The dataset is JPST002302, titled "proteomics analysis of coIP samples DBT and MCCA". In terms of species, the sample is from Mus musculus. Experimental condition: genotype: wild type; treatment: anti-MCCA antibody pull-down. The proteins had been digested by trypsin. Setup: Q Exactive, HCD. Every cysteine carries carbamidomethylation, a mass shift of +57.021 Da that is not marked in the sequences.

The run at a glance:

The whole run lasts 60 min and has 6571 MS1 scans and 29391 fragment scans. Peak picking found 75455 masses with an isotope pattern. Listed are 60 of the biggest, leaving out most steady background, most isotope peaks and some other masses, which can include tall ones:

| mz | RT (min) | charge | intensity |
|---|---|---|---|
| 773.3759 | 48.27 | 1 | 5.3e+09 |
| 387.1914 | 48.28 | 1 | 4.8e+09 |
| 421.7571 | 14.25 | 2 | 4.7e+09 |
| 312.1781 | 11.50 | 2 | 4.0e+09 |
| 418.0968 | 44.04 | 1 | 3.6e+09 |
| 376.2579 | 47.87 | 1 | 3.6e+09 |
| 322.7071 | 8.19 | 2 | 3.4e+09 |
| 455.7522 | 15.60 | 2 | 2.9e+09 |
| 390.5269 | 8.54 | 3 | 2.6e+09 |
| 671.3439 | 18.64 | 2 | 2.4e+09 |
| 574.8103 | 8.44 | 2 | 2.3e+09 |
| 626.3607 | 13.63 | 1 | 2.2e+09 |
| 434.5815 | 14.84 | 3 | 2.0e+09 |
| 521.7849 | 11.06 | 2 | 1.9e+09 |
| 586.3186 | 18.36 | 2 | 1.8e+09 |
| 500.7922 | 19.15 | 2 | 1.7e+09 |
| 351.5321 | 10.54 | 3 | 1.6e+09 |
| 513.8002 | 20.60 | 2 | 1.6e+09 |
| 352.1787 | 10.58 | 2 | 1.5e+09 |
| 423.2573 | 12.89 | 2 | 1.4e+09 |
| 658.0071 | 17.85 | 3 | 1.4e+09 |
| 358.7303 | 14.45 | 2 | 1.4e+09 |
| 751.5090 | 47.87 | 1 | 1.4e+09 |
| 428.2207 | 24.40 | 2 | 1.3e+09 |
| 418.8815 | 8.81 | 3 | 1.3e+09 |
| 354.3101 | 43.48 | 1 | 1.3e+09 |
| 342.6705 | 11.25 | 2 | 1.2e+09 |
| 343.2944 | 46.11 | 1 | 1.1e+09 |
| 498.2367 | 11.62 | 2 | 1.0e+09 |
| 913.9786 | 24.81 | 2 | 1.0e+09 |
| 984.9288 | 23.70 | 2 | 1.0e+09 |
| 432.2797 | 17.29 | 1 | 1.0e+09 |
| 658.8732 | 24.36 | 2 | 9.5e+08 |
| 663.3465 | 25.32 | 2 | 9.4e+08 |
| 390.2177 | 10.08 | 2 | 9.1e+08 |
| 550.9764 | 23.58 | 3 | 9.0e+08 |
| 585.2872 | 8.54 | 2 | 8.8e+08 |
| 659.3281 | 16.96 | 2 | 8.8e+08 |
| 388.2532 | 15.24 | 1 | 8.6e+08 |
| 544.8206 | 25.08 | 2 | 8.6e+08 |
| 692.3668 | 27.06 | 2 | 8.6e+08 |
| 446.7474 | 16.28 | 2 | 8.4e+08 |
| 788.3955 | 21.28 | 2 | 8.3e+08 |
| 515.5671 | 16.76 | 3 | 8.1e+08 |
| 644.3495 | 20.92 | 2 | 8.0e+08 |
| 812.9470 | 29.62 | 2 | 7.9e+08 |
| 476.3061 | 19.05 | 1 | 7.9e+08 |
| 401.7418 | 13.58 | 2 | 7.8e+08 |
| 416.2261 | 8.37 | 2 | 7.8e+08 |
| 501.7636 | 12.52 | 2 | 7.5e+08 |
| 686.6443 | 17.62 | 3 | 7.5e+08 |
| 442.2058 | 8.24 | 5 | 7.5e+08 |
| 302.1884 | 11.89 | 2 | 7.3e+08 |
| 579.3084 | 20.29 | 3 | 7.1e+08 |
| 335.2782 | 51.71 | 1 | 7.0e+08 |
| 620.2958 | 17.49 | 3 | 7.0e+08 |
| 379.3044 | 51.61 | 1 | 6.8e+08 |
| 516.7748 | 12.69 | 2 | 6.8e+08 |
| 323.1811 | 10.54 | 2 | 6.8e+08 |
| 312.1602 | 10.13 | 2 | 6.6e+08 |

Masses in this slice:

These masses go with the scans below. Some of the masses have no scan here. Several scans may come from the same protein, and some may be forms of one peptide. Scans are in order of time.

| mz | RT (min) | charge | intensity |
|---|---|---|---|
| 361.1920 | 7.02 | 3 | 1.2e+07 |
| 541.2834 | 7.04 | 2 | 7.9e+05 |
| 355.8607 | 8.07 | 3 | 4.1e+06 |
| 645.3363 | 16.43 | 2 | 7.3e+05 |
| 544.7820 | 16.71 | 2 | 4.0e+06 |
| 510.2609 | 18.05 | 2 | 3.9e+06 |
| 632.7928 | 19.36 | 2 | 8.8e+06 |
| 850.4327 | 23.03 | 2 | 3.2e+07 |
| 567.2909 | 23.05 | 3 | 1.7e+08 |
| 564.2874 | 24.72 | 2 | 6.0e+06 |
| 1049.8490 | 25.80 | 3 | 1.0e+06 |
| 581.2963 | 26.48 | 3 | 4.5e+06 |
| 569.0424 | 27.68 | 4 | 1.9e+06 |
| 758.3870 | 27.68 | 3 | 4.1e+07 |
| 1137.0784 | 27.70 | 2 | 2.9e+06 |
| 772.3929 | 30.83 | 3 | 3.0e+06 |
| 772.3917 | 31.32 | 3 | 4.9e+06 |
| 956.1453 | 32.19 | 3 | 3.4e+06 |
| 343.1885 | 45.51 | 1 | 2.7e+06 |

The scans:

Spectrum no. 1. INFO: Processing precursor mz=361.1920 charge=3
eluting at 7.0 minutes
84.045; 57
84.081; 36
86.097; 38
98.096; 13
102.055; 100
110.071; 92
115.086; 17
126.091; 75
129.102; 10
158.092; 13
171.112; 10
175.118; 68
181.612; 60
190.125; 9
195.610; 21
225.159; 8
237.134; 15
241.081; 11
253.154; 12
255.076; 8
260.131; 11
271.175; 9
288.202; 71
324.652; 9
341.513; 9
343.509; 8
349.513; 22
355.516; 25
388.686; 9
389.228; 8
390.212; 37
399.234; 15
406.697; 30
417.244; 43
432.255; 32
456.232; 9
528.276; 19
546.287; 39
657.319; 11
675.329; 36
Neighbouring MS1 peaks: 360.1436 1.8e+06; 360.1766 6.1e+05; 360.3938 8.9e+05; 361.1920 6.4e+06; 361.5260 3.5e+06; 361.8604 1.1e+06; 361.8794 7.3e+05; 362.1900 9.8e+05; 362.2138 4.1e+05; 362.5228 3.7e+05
Candidate peptides: {"(ac)-KVHEEEIR": "probable, 90%"}
Protein: Desmin (Des, P31001)
Annotated peaks:
84.045; 57 = immonium E-H2O
84.081; 36 = immonium K-NH3
86.097; 38 = immonium L/I
98.096; 13 = ?
102.055; 100 = immonium E
110.071; 92 = immonium H
115.086; 17 = ?
126.091; 75 = ?
129.102; 10 = ?
158.092; 13 = y1-NH3
171.112; 10 = b1
175.118; 68 = y1
181.612; 60 = ?
190.125; 9 = ?
195.610; 21 = b3-NH3(2+)
225.159; 8 = ?
237.134; 15 = internal VH
241.081; 11 = ?
253.154; 12 = b2-NH3
255.076; 8 = ?
260.131; 11 = b4-NH3(2+)
271.175; 9 = y2-NH3
288.202; 71 = y2
324.652; 9 = b5-NH3(2+)
341.513; 9 = ?
343.509; 8 = ?
349.513; 22 = ?
355.516; 25 = p-NH3(3+)
388.686; 9 = ?
389.228; 8 = b3-H2O
390.212; 37 = b3-NH3
399.234; 15 = y3-H2O
406.697; 30 = y6(2+)
417.244; 43 = y3
432.255; 32 = ?
456.232; 9 = y7(2+)
528.276; 19 = y4-H2O
546.287; 39 = y4
657.319; 11 = y5-H2O
675.329; 36 = y5

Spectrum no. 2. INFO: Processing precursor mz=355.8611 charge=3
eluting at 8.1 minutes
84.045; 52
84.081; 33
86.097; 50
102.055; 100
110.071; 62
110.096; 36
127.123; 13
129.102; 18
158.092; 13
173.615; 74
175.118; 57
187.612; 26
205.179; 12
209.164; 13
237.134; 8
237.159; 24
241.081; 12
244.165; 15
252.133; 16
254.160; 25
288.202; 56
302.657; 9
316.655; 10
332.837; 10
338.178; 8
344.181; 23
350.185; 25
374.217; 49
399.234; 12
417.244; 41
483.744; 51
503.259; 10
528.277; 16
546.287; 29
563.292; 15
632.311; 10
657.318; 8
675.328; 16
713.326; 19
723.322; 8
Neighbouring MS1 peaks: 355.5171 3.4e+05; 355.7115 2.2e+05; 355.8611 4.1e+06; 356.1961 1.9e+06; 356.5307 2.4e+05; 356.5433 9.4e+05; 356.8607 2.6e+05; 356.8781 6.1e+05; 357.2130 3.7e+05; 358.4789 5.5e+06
Relative to scan 1, the neutral mass is about 15.99 Da lighter. Recurring here: that scan's y1, y2, y3, y4 and y5.
Candidate peptides: {"(+26)-KVHEEEIR": "likely, 75%"}
Protein: Desmin (Des, P31001), if the peptide is right
Annotated peaks:
84.045; 52 = immonium E-H2O
84.081; 33 = immonium K-NH3
86.097; 50 = immonium L/I
102.055; 100 = immonium E
110.071; 62 = immonium H
110.096; 36 = ?
127.123; 13 = a1
129.102; 18 = ?
158.092; 13 = y1-NH3
173.615; 74 = ?
175.118; 57 = y1
187.612; 26 = b3-NH3(2+)
205.179; 12 = ?
209.164; 13 = ?
237.134; 8 = internal VH
237.159; 24 = b2-NH3
241.081; 12 = ?
244.165; 15 = ?
252.133; 16 = b4-NH3(2+)
254.160; 25 = ?
288.202; 56 = y2
302.657; 9 = ?
316.655; 10 = b5-NH3(2+)
332.837; 10 = ?
338.178; 8 = ?
344.181; 23 = ?
350.185; 25 = p-NH3(3+)
374.217; 49 = b3-NH3
399.234; 12 = y3-H2O
417.244; 41 = y3
483.744; 51 = ?
503.259; 10 = b4-NH3
528.277; 16 = y4-H2O
546.287; 29 = y4
563.292; 15 = ?
632.311; 10 = ?
657.318; 8 = y5-H2O
675.328; 16 = y5
713.326; 19 = ?
723.322; 8 = ?

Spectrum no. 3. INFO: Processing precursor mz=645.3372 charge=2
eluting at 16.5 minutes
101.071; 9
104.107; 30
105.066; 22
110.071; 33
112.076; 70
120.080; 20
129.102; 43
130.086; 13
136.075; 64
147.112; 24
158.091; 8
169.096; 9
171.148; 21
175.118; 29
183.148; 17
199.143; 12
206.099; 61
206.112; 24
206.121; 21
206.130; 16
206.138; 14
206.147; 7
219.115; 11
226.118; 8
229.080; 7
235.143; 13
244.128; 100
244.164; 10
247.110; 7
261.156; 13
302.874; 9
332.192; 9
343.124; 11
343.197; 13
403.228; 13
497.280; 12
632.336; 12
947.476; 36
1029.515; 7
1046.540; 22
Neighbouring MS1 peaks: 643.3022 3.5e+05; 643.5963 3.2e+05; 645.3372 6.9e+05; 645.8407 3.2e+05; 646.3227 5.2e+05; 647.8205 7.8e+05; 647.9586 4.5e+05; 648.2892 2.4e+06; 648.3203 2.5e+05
Candidate peptides: {"(fo)-SKVSDLTQAANK": "probable, 85%"}
Protein: Desmin (Des, P31001)
Annotated peaks:
101.071; 9 = immonium Q
104.107; 30 = ?
105.066; 22 = ?
110.071; 33 = ?
112.076; 70 = ?
120.080; 20 = ?
129.102; 43 = y1-H2O
130.086; 13 = y1-NH3
136.075; 64 = ?
147.112; 24 = y1
158.091; 8 = ?
169.096; 9 = ?
171.148; 21 = ?
175.118; 29 = ?
183.148; 17 = ?
199.143; 12 = ?
206.099; 61 = ?
206.112; 24 = ?
206.121; 21 = ?
206.130; 16 = ?
206.138; 14 = ?
206.147; 7 = ?
219.115; 11 = ?
226.118; 8 = b2-H2O
229.080; 7 = ?
235.143; 13 = ?
244.128; 100 = b2
244.164; 10 = ?
247.110; 7 = ?
261.156; 13 = y2
302.874; 9 = ?
332.192; 9 = y3
343.124; 11 = ?
343.197; 13 = b3
403.228; 13 = y4
497.280; 12 = ?
632.336; 12 = y6
947.476; 36 = y9
1029.515; 7 = b10
1046.540; 22 = y10

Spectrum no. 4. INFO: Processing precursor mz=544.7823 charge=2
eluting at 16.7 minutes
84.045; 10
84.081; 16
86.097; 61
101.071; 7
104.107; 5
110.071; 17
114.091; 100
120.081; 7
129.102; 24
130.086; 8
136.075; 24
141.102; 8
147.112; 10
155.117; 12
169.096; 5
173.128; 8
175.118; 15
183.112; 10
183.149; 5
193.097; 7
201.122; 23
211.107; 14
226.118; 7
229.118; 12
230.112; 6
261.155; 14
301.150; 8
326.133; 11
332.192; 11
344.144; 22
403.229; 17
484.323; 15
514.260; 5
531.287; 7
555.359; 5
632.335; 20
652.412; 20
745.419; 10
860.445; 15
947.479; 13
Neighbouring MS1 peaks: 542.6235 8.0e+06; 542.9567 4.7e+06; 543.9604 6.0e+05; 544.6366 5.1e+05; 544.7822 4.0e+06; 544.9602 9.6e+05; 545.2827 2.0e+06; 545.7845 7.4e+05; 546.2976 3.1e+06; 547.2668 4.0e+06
Against scan 3, the neutral mass is about 201.11 Da lighter. The peaks in common include scan 3's y1, y2, y3, y4, y6 and y9.
Candidate peptides: {"(ac)-VSDLTQAANK": "probable, 85%"}
Protein: Desmin (Des, P31001)
Annotated peaks:
84.045; 10 = immonium Q-NH3
84.081; 16 = immonium K-NH3
86.097; 61 = immonium L/I
101.071; 7 = immonium Q
104.107; 5 = ?
110.071; 17 = ?
114.091; 100 = a1
120.081; 7 = ?
129.102; 24 = y1-H2O
130.086; 8 = y1-NH3
136.075; 24 = ?
141.102; 8 = ?
147.112; 10 = y1
155.117; 12 = ?
169.096; 5 = ?
173.128; 8 = ?
175.118; 15 = ?
183.112; 10 = ?
183.149; 5 = ?
193.097; 7 = ?
201.122; 23 = a2
211.107; 14 = b2-H2O
226.118; 7 = ?
229.118; 12 = b2
230.112; 6 = internal TQ
261.155; 14 = y2
301.150; 8 = internal TQA
326.133; 11 = b3-H2O
332.192; 11 = y3
344.144; 22 = b3
403.229; 17 = y4
484.323; 15 = ?
514.260; 5 = y5-NH3
531.287; 7 = y5
555.359; 5 = ?
632.335; 20 = y6
652.412; 20 = ?
745.419; 10 = y7
860.445; 15 = y8
947.479; 13 = y9

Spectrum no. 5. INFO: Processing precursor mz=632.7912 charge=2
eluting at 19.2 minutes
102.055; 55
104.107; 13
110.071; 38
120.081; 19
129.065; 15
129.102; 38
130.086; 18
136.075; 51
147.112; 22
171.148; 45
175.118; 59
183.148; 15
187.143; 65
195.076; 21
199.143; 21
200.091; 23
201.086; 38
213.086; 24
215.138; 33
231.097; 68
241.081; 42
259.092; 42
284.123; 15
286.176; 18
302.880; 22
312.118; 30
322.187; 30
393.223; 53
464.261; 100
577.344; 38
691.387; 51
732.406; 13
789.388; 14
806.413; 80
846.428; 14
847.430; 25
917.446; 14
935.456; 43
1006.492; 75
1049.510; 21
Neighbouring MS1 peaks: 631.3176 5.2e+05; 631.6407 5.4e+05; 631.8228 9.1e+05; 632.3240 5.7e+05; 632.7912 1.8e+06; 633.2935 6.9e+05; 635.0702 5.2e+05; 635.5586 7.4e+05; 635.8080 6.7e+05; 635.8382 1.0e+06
Candidate peptides: {"EEAEN(deam)NLAAFR": "confident, 98%"}
Protein: Desmin (Des, P31001)
Annotated peaks:
102.055; 55 = a1
104.107; 13 = ?
110.071; 38 = ?
120.081; 19 = immonium F
129.065; 15 = ?
129.102; 38 = ?
130.086; 18 = ?
136.075; 51 = ?
147.112; 22 = ?
171.148; 45 = ?
175.118; 59 = y1
183.148; 15 = ?
187.143; 65 = ?
195.076; 21 = ?
199.143; 21 = ?
200.091; 23 = ?
201.086; 38 = internal EA
213.086; 24 = ?
215.138; 33 = ?
231.097; 68 = a2
241.081; 42 = b2-H2O
259.092; 42 = b2
284.123; 15 = ?
286.176; 18 = ?
302.880; 22 = ?
312.118; 30 = b3-H2O
322.187; 30 = y2
393.223; 53 = y3
464.261; 100 = y4
577.344; 38 = y5
691.387; 51 = y6
732.406; 13 = ?
789.388; 14 = y7-NH3
806.413; 80 = y7
846.428; 14 = ?
847.430; 25 = ?
917.446; 14 = y8-H2O
935.456; 43 = y8
1006.492; 75 = y9
1049.510; 21 = ?

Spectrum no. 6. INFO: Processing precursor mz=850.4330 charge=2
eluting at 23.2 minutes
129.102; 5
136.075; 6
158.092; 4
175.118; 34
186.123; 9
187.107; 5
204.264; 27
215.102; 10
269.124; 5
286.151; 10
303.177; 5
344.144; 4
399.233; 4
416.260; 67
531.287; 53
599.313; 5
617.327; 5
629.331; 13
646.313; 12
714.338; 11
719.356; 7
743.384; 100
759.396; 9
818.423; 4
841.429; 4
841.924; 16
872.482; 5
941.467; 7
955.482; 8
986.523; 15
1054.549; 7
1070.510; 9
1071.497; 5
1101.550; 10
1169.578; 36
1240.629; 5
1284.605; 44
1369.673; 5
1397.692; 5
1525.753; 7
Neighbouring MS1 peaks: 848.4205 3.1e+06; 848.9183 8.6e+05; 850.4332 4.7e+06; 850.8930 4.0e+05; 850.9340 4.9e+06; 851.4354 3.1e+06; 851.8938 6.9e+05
Candidate peptides: {"VDVERDNLIDDLQR": "confident, 99%"}
Protein: Desmin (Des, P31001)
Annotated peaks:
129.102; 5 = ?
136.075; 6 = ?
158.092; 4 = y1-NH3
175.118; 34 = y1
186.123; 9 = ?
187.107; 5 = a2
204.264; 27 = ?
215.102; 10 = b2
269.124; 5 = ?
286.151; 10 = y2-NH3
303.177; 5 = y2
344.144; 4 = internal DVE
399.233; 4 = y3-NH3
416.260; 67 = y3
531.287; 53 = y4
599.313; 5 = b5
617.327; 5 = ?
629.331; 13 = y10(2+)
646.313; 12 = y5
714.338; 11 = b6
719.356; 7 = ?
743.384; 100 = y12(2+)
759.396; 9 = y6
818.423; 4 = ?
841.429; 4 = p-H2O(2+)
841.924; 16 = p-NH3(2+)
872.482; 5 = y7
941.467; 7 = b8
955.482; 8 = ?
986.523; 15 = y8
1054.549; 7 = b9
1070.510; 9 = ?
1071.497; 5 = ?
1101.550; 10 = y9
1169.578; 36 = b10
1240.629; 5 = y10-NH3
1284.605; 44 = b11
1369.673; 5 = y11-NH3
1397.692; 5 = b12
1525.753; 7 = b13

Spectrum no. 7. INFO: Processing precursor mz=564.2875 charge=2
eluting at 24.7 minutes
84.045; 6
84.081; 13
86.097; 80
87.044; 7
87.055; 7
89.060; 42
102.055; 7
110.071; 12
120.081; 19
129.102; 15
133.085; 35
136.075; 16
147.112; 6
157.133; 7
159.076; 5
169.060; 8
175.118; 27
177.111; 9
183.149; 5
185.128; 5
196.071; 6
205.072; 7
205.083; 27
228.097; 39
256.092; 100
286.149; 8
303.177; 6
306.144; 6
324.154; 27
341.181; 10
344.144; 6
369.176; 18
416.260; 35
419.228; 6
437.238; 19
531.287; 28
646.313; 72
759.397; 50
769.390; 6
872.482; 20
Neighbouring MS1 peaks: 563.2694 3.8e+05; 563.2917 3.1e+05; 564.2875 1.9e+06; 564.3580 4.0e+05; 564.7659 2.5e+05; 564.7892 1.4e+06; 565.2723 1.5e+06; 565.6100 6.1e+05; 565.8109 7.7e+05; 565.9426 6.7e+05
Against scan 6, this peptide measures about 572.29 Da lighter. Recurring here: that scan's y1, y2, y3, y4, y5, y6 and y7. Moved by the same mass: scan 6's b8 to 369.176 (b3 here).
Candidate peptides: {"(+26)-DNLIDDLQR": "probable, 85%"}
Protein: Desmin (Des, P31001)
Annotated peaks:
84.045; 6 = immonium Q-NH3
84.081; 13 = ?
86.097; 80 = immonium L/I
87.044; 7 = ?
87.055; 7 = immonium N
89.060; 42 = ?
102.055; 7 = ?
110.071; 12 = ?
120.081; 19 = ?
129.102; 15 = ?
133.085; 35 = ?
136.075; 16 = ?
147.112; 6 = ?
157.133; 7 = ?
159.076; 5 = ?
169.060; 8 = ?
175.118; 27 = y1
177.111; 9 = ?
183.149; 5 = ?
185.128; 5 = ?
196.071; 6 = ?
205.072; 7 = ?
205.083; 27 = ?
228.097; 39 = a2
256.092; 100 = b2
286.149; 8 = y2-NH3
303.177; 6 = y2
306.144; 6 = ?
324.154; 27 = ?
341.181; 10 = a3
344.144; 6 = internal IDD
369.176; 18 = b3
416.260; 35 = y3
419.228; 6 = ?
437.238; 19 = ?
531.287; 28 = y4
646.313; 72 = y5
759.397; 50 = y6
769.390; 6 = ?
872.482; 20 = y7

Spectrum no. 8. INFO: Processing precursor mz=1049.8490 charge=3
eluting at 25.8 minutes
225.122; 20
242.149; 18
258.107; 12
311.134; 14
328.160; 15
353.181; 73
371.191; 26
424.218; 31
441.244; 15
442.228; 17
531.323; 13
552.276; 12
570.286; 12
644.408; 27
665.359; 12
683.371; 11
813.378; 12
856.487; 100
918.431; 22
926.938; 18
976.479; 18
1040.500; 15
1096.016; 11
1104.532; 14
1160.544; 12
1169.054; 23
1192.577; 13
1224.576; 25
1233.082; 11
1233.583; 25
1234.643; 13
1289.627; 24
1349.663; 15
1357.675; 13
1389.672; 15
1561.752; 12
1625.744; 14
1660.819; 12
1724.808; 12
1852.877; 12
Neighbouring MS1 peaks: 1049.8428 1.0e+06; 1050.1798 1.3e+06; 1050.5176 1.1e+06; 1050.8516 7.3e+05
Candidate peptides: {"ELQAQLQEQQVQVEM(ox)DM(diox)SKPDLTAALR": "probable, 85%"}
Protein: Desmin (Des, P31001)
Annotated peaks:
225.122; 20 = b2-H2O
242.149; 18 = internal LQ
258.107; 12 = internal QE
311.134; 14 = ?
328.160; 15 = internal QAQ
353.181; 73 = b3-H2O
371.191; 26 = b3
424.218; 31 = b4-H2O
441.244; 15 = internal LQAQ
442.228; 17 = b4
531.323; 13 = y5
552.276; 12 = b5-H2O
570.286; 12 = b5
644.408; 27 = y6
665.359; 12 = b6-H2O
683.371; 11 = b6
813.378; 12 = y14(2+)
856.487; 100 = y8
918.431; 22 = y16-NH3(2+)
926.938; 18 = y16(2+)
976.479; 18 = y17(2+)
1040.500; 15 = y18(2+)
1096.016; 11 = y19-NH3(2+)
1104.532; 14 = y19(2+)
1160.544; 12 = y20-NH3(2+)
1169.054; 23 = y20(2+)
1192.577; 13 = ?
1224.576; 25 = y21-NH3(2+)
1233.082; 11 = y21(2+)
1233.583; 25 = y21(2+) isotope
1234.643; 13 = y11
1289.627; 24 = y22(2+)
1349.663; 15 = y12
1357.675; 13 = ?
1389.672; 15 = ?
1561.752; 12 = y14-CH4SO
1625.744; 14 = y14
1660.819; 12 = y15-CH4SO
1724.808; 12 = y15
1852.877; 12 = y16

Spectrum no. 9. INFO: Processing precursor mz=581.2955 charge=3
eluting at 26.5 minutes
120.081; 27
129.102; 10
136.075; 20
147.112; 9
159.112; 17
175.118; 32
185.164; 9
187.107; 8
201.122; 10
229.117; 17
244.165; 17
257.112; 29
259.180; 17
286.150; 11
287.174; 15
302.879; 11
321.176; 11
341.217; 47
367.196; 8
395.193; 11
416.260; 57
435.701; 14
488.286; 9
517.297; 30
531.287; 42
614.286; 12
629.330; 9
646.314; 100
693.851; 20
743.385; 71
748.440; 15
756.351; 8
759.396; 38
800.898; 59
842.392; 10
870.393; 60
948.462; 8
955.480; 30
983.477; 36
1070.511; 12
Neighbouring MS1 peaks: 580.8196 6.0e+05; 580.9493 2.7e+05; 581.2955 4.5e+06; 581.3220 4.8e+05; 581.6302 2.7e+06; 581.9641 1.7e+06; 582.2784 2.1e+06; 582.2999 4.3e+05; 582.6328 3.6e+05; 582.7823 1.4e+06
Relative to scan 6, the neutral mass is about 42.01 Da heavier. The peaks in common include that scan's y1, y3, y4, y5, y6, y10(2+) and y12(2+). Shifted by that mass: that scan's b2 to 257.112, b6 to 756.351, b8 to 983.477.
Candidate peptides: {"(ac)-VDVERDNLIDDLQR": "likely, 80%"}
Protein: Desmin (Des, P31001), if the peptide is right
Annotated peaks:
120.081; 27 = ?
129.102; 10 = ?
136.075; 20 = ?
147.112; 9 = ?
159.112; 17 = ?
175.118; 32 = y1
185.164; 9 = ?
187.107; 8 = ?
201.122; 10 = ?
229.117; 17 = a2
244.165; 17 = ?
257.112; 29 = b2
259.180; 17 = ?
286.150; 11 = y2-NH3
287.174; 15 = ?
302.879; 11 = ?
321.176; 11 = ?
341.217; 47 = internal NLI
367.196; 8 = ?
395.193; 11 = ?
416.260; 57 = y3
435.701; 14 = b7(2+)
488.286; 9 = ?
517.297; 30 = ?
531.287; 42 = y4
614.286; 12 = ?
629.330; 9 = y10(2+)
646.314; 100 = y5
693.851; 20 = y11(2+)
743.385; 71 = y12(2+)
748.440; 15 = ?
756.351; 8 = b6
759.396; 38 = y6
800.898; 59 = y13(2+)
842.392; 10 = ?
870.393; 60 = b7
948.462; 8 = ?
955.480; 30 = a8
983.477; 36 = b8
1070.511; 12 = ?

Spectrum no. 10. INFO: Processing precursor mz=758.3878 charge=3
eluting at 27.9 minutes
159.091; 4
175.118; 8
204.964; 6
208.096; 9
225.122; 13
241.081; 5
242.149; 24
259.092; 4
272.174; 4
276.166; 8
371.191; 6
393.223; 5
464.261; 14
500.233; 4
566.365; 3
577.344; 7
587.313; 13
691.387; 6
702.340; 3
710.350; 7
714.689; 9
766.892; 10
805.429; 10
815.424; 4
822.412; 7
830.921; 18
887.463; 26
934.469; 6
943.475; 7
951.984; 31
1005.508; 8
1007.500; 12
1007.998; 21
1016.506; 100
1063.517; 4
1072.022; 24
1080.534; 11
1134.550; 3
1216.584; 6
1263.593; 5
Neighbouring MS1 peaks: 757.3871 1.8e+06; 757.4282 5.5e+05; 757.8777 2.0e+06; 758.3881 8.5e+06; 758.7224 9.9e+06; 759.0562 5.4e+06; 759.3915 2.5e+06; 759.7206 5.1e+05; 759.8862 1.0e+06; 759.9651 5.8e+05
Against scan 5, the neutral mass is about 1008.57 Da heavier. The peaks in common include that scan's y1, y3, y4, y5 and y6.
Candidate peptides: {"LQEEIQLREEAENNLAAFR": "confident, 99%"}
Protein: Desmin (Des, P31001)
Annotated peaks:
159.091; 4 = ?
175.118; 8 = y1
204.964; 6 = ?
208.096; 9 = ?
225.122; 13 = b2-NH3
241.081; 5 = internal EE-H2O
242.149; 24 = b2
259.092; 4 = internal EE
272.174; 4 = ?
276.166; 8 = ?
371.191; 6 = b3
393.223; 5 = y3
464.261; 14 = y4
500.233; 4 = b4
566.365; 3 = ?
577.344; 7 = y5
587.313; 13 = ?
691.387; 6 = y6
702.340; 3 = ?
710.350; 7 = y12(2+)
714.689; 9 = ?
766.892; 10 = y13(2+)
805.429; 10 = y7
815.424; 4 = ?
822.412; 7 = y14-NH3(2+)
830.921; 18 = y14(2+)
887.463; 26 = y15(2+)
934.469; 6 = y8
943.475; 7 = y16-NH3(2+)
951.984; 31 = y16(2+)
1005.508; 8 = y9
1007.500; 12 = y17-H2O(2+)
1007.998; 21 = y17-NH3(2+)
1016.506; 100 = y17(2+)
1063.517; 4 = ?
1072.022; 24 = y18-NH3(2+)
1080.534; 11 = y18(2+)
1134.550; 3 = y10
1216.584; 6 = ?
1263.593; 5 = y11

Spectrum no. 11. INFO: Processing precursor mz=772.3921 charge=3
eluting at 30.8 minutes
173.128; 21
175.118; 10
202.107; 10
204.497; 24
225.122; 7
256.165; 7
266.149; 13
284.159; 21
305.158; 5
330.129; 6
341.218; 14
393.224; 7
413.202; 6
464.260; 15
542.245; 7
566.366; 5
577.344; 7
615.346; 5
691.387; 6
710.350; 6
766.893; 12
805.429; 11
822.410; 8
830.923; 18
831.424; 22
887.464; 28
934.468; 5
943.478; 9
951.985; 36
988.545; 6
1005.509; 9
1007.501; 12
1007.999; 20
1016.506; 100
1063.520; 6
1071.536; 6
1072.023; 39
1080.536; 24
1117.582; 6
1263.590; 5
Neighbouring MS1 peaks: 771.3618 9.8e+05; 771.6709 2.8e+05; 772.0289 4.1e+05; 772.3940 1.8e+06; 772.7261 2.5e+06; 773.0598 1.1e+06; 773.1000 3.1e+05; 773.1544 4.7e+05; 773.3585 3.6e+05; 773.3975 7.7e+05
Against scan 10, the neutral mass is about 42.01 Da heavier. Shared peaks include that scan's y11, y12(2+), y13(2+), y14(2+), y15(2+), y16(2+), y17(2+) and y18(2+). Moved by the same mass: scan 10's b2 to 284.159, b3 to 413.202, b4 to 542.245.
Candidate peptides: {"(ac)-LQEEIQLREEAENNLAAFR": "probable, 85%"}
Protein: Desmin (Des, P31001)
Annotated peaks:
173.128; 21 = ?
175.118; 10 = y1
202.107; 10 = ?
204.497; 24 = ?
225.122; 7 = ?
256.165; 7 = a2
266.149; 13 = b2-H2O
284.159; 21 = b2
305.158; 5 = y2-NH3
330.129; 6 = internal EEA
341.218; 14 = ?
393.224; 7 = y3
413.202; 6 = b3
464.260; 15 = y4
542.245; 7 = b4
566.366; 5 = ?
577.344; 7 = y5
615.346; 5 = ?
691.387; 6 = y6
710.350; 6 = y12(2+)
766.893; 12 = y13(2+)
805.429; 11 = y7
822.410; 8 = y14-NH3(2+)
830.923; 18 = y14(2+)
831.424; 22 = y14(2+) isotope
887.464; 28 = y15(2+)
934.468; 5 = y8
943.478; 9 = y16-NH3(2+)
951.985; 36 = y16(2+)
988.545; 6 = ?
1005.509; 9 = y9
1007.501; 12 = y17-H2O(2+)
1007.999; 20 = y17-NH3(2+)
1016.506; 100 = y17(2+)
1063.520; 6 = ?
1071.536; 6 = y18-H2O(2+)
1072.023; 39 = y18-NH3(2+)
1080.536; 24 = y18(2+)
1117.582; 6 = ?
1263.590; 5 = y11

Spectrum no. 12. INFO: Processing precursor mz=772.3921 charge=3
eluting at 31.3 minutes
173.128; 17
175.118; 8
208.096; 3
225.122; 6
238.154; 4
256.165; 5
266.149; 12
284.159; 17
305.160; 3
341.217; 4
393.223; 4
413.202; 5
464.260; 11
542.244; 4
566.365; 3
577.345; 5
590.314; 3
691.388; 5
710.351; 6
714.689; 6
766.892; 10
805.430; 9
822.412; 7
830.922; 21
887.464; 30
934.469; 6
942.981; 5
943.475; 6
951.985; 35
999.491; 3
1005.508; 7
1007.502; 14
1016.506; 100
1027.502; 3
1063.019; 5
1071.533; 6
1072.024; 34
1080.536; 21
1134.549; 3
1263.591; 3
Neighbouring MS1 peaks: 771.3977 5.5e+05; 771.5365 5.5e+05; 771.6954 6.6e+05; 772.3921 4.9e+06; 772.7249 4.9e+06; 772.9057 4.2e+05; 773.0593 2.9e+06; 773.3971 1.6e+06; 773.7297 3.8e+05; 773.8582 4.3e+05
The same precursor as scan 11. The peaks in common include scan 11's y11, y12(2+), y13(2+), y14(2+), y15(2+), y16(2+), y17(2+) and y18(2+).
Candidate peptides: {"(ac)-LQEEIQLREEAENNLAAFR": "probable, 85%"}
Protein: Desmin (Des, P31001)
Annotated peaks:
173.128; 17 = ?
175.118; 8 = y1
208.096; 3 = ?
225.122; 6 = ?
238.154; 4 = ?
256.165; 5 = a2
266.149; 12 = b2-H2O
284.159; 17 = b2
305.160; 3 = y2-NH3
341.217; 4 = ?
393.223; 4 = y3
413.202; 5 = b3
464.260; 11 = y4
542.244; 4 = b4
566.365; 3 = ?
577.345; 5 = y5
590.314; 3 = ?
691.388; 5 = y6
710.351; 6 = y12(2+)
714.689; 6 = ?
766.892; 10 = y13(2+)
805.430; 9 = y7
822.412; 7 = y14-NH3(2+)
830.922; 21 = y14(2+)
887.464; 30 = y15(2+)
934.469; 6 = y8
942.981; 5 = y16-H2O(2+)
943.475; 6 = y16-NH3(2+)
951.985; 35 = y16(2+)
999.491; 3 = ?
1005.508; 7 = y9
1007.502; 14 = y17-H2O(2+)
1016.506; 100 = y17(2+)
1027.502; 3 = ?
1063.019; 5 = ?
1071.533; 6 = y18-H2O(2+)
1072.024; 34 = y18-NH3(2+)
1080.536; 21 = y18(2+)
1134.549; 3 = y10
1263.591; 3 = y11

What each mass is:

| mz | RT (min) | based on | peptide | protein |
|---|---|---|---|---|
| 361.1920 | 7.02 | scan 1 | (ac)-KVHEEEIR | Des |
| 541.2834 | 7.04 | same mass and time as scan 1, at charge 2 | (ac)-KVHEEEIR | Des |
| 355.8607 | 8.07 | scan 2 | (+26)-KVHEEEIR (uncertain) | Des, if the peptide is right |
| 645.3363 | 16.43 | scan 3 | (fo)-SKVSDLTQAANK | Des |
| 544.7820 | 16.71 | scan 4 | (ac)-VSDLTQAANK | Des |
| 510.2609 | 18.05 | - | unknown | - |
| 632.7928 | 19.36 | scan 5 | EEAEN(deam)NLAAFR | Des |
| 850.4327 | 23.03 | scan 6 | VDVERDNLIDDLQR | Des |
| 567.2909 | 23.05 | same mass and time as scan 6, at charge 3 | VDVERDNLIDDLQR | Des |
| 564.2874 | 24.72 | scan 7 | (+26)-DNLIDDLQR | Des |
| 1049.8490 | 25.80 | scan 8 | ELQAQLQEQQVQVEM(ox)DM(diox)SKPDLTAALR | Des |
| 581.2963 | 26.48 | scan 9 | (ac)-VDVERDNLIDDLQR (uncertain) | Des, if the peptide is right |
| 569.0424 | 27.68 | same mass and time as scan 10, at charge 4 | LQEEIQLREEAENNLAAFR | Des |
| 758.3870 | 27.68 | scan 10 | LQEEIQLREEAENNLAAFR | Des |
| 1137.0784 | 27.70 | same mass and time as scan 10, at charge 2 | LQEEIQLREEAENNLAAFR | Des |
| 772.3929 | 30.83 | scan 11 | (ac)-LQEEIQLREEAENNLAAFR | Des |
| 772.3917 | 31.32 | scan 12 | (ac)-LQEEIQLREEAENNLAAFR | Des |
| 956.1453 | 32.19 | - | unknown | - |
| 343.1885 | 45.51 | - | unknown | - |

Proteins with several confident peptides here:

- Scans 1, 3, 4, 5, 6, 7, 8, 10, 11 and 12: 8 peptides of Desmin (Des, P31001). These scans cover residues 175-188, 193-211, 240-274 and 297-308 of its 469 residues. Scans 2 and 9 may belong here too.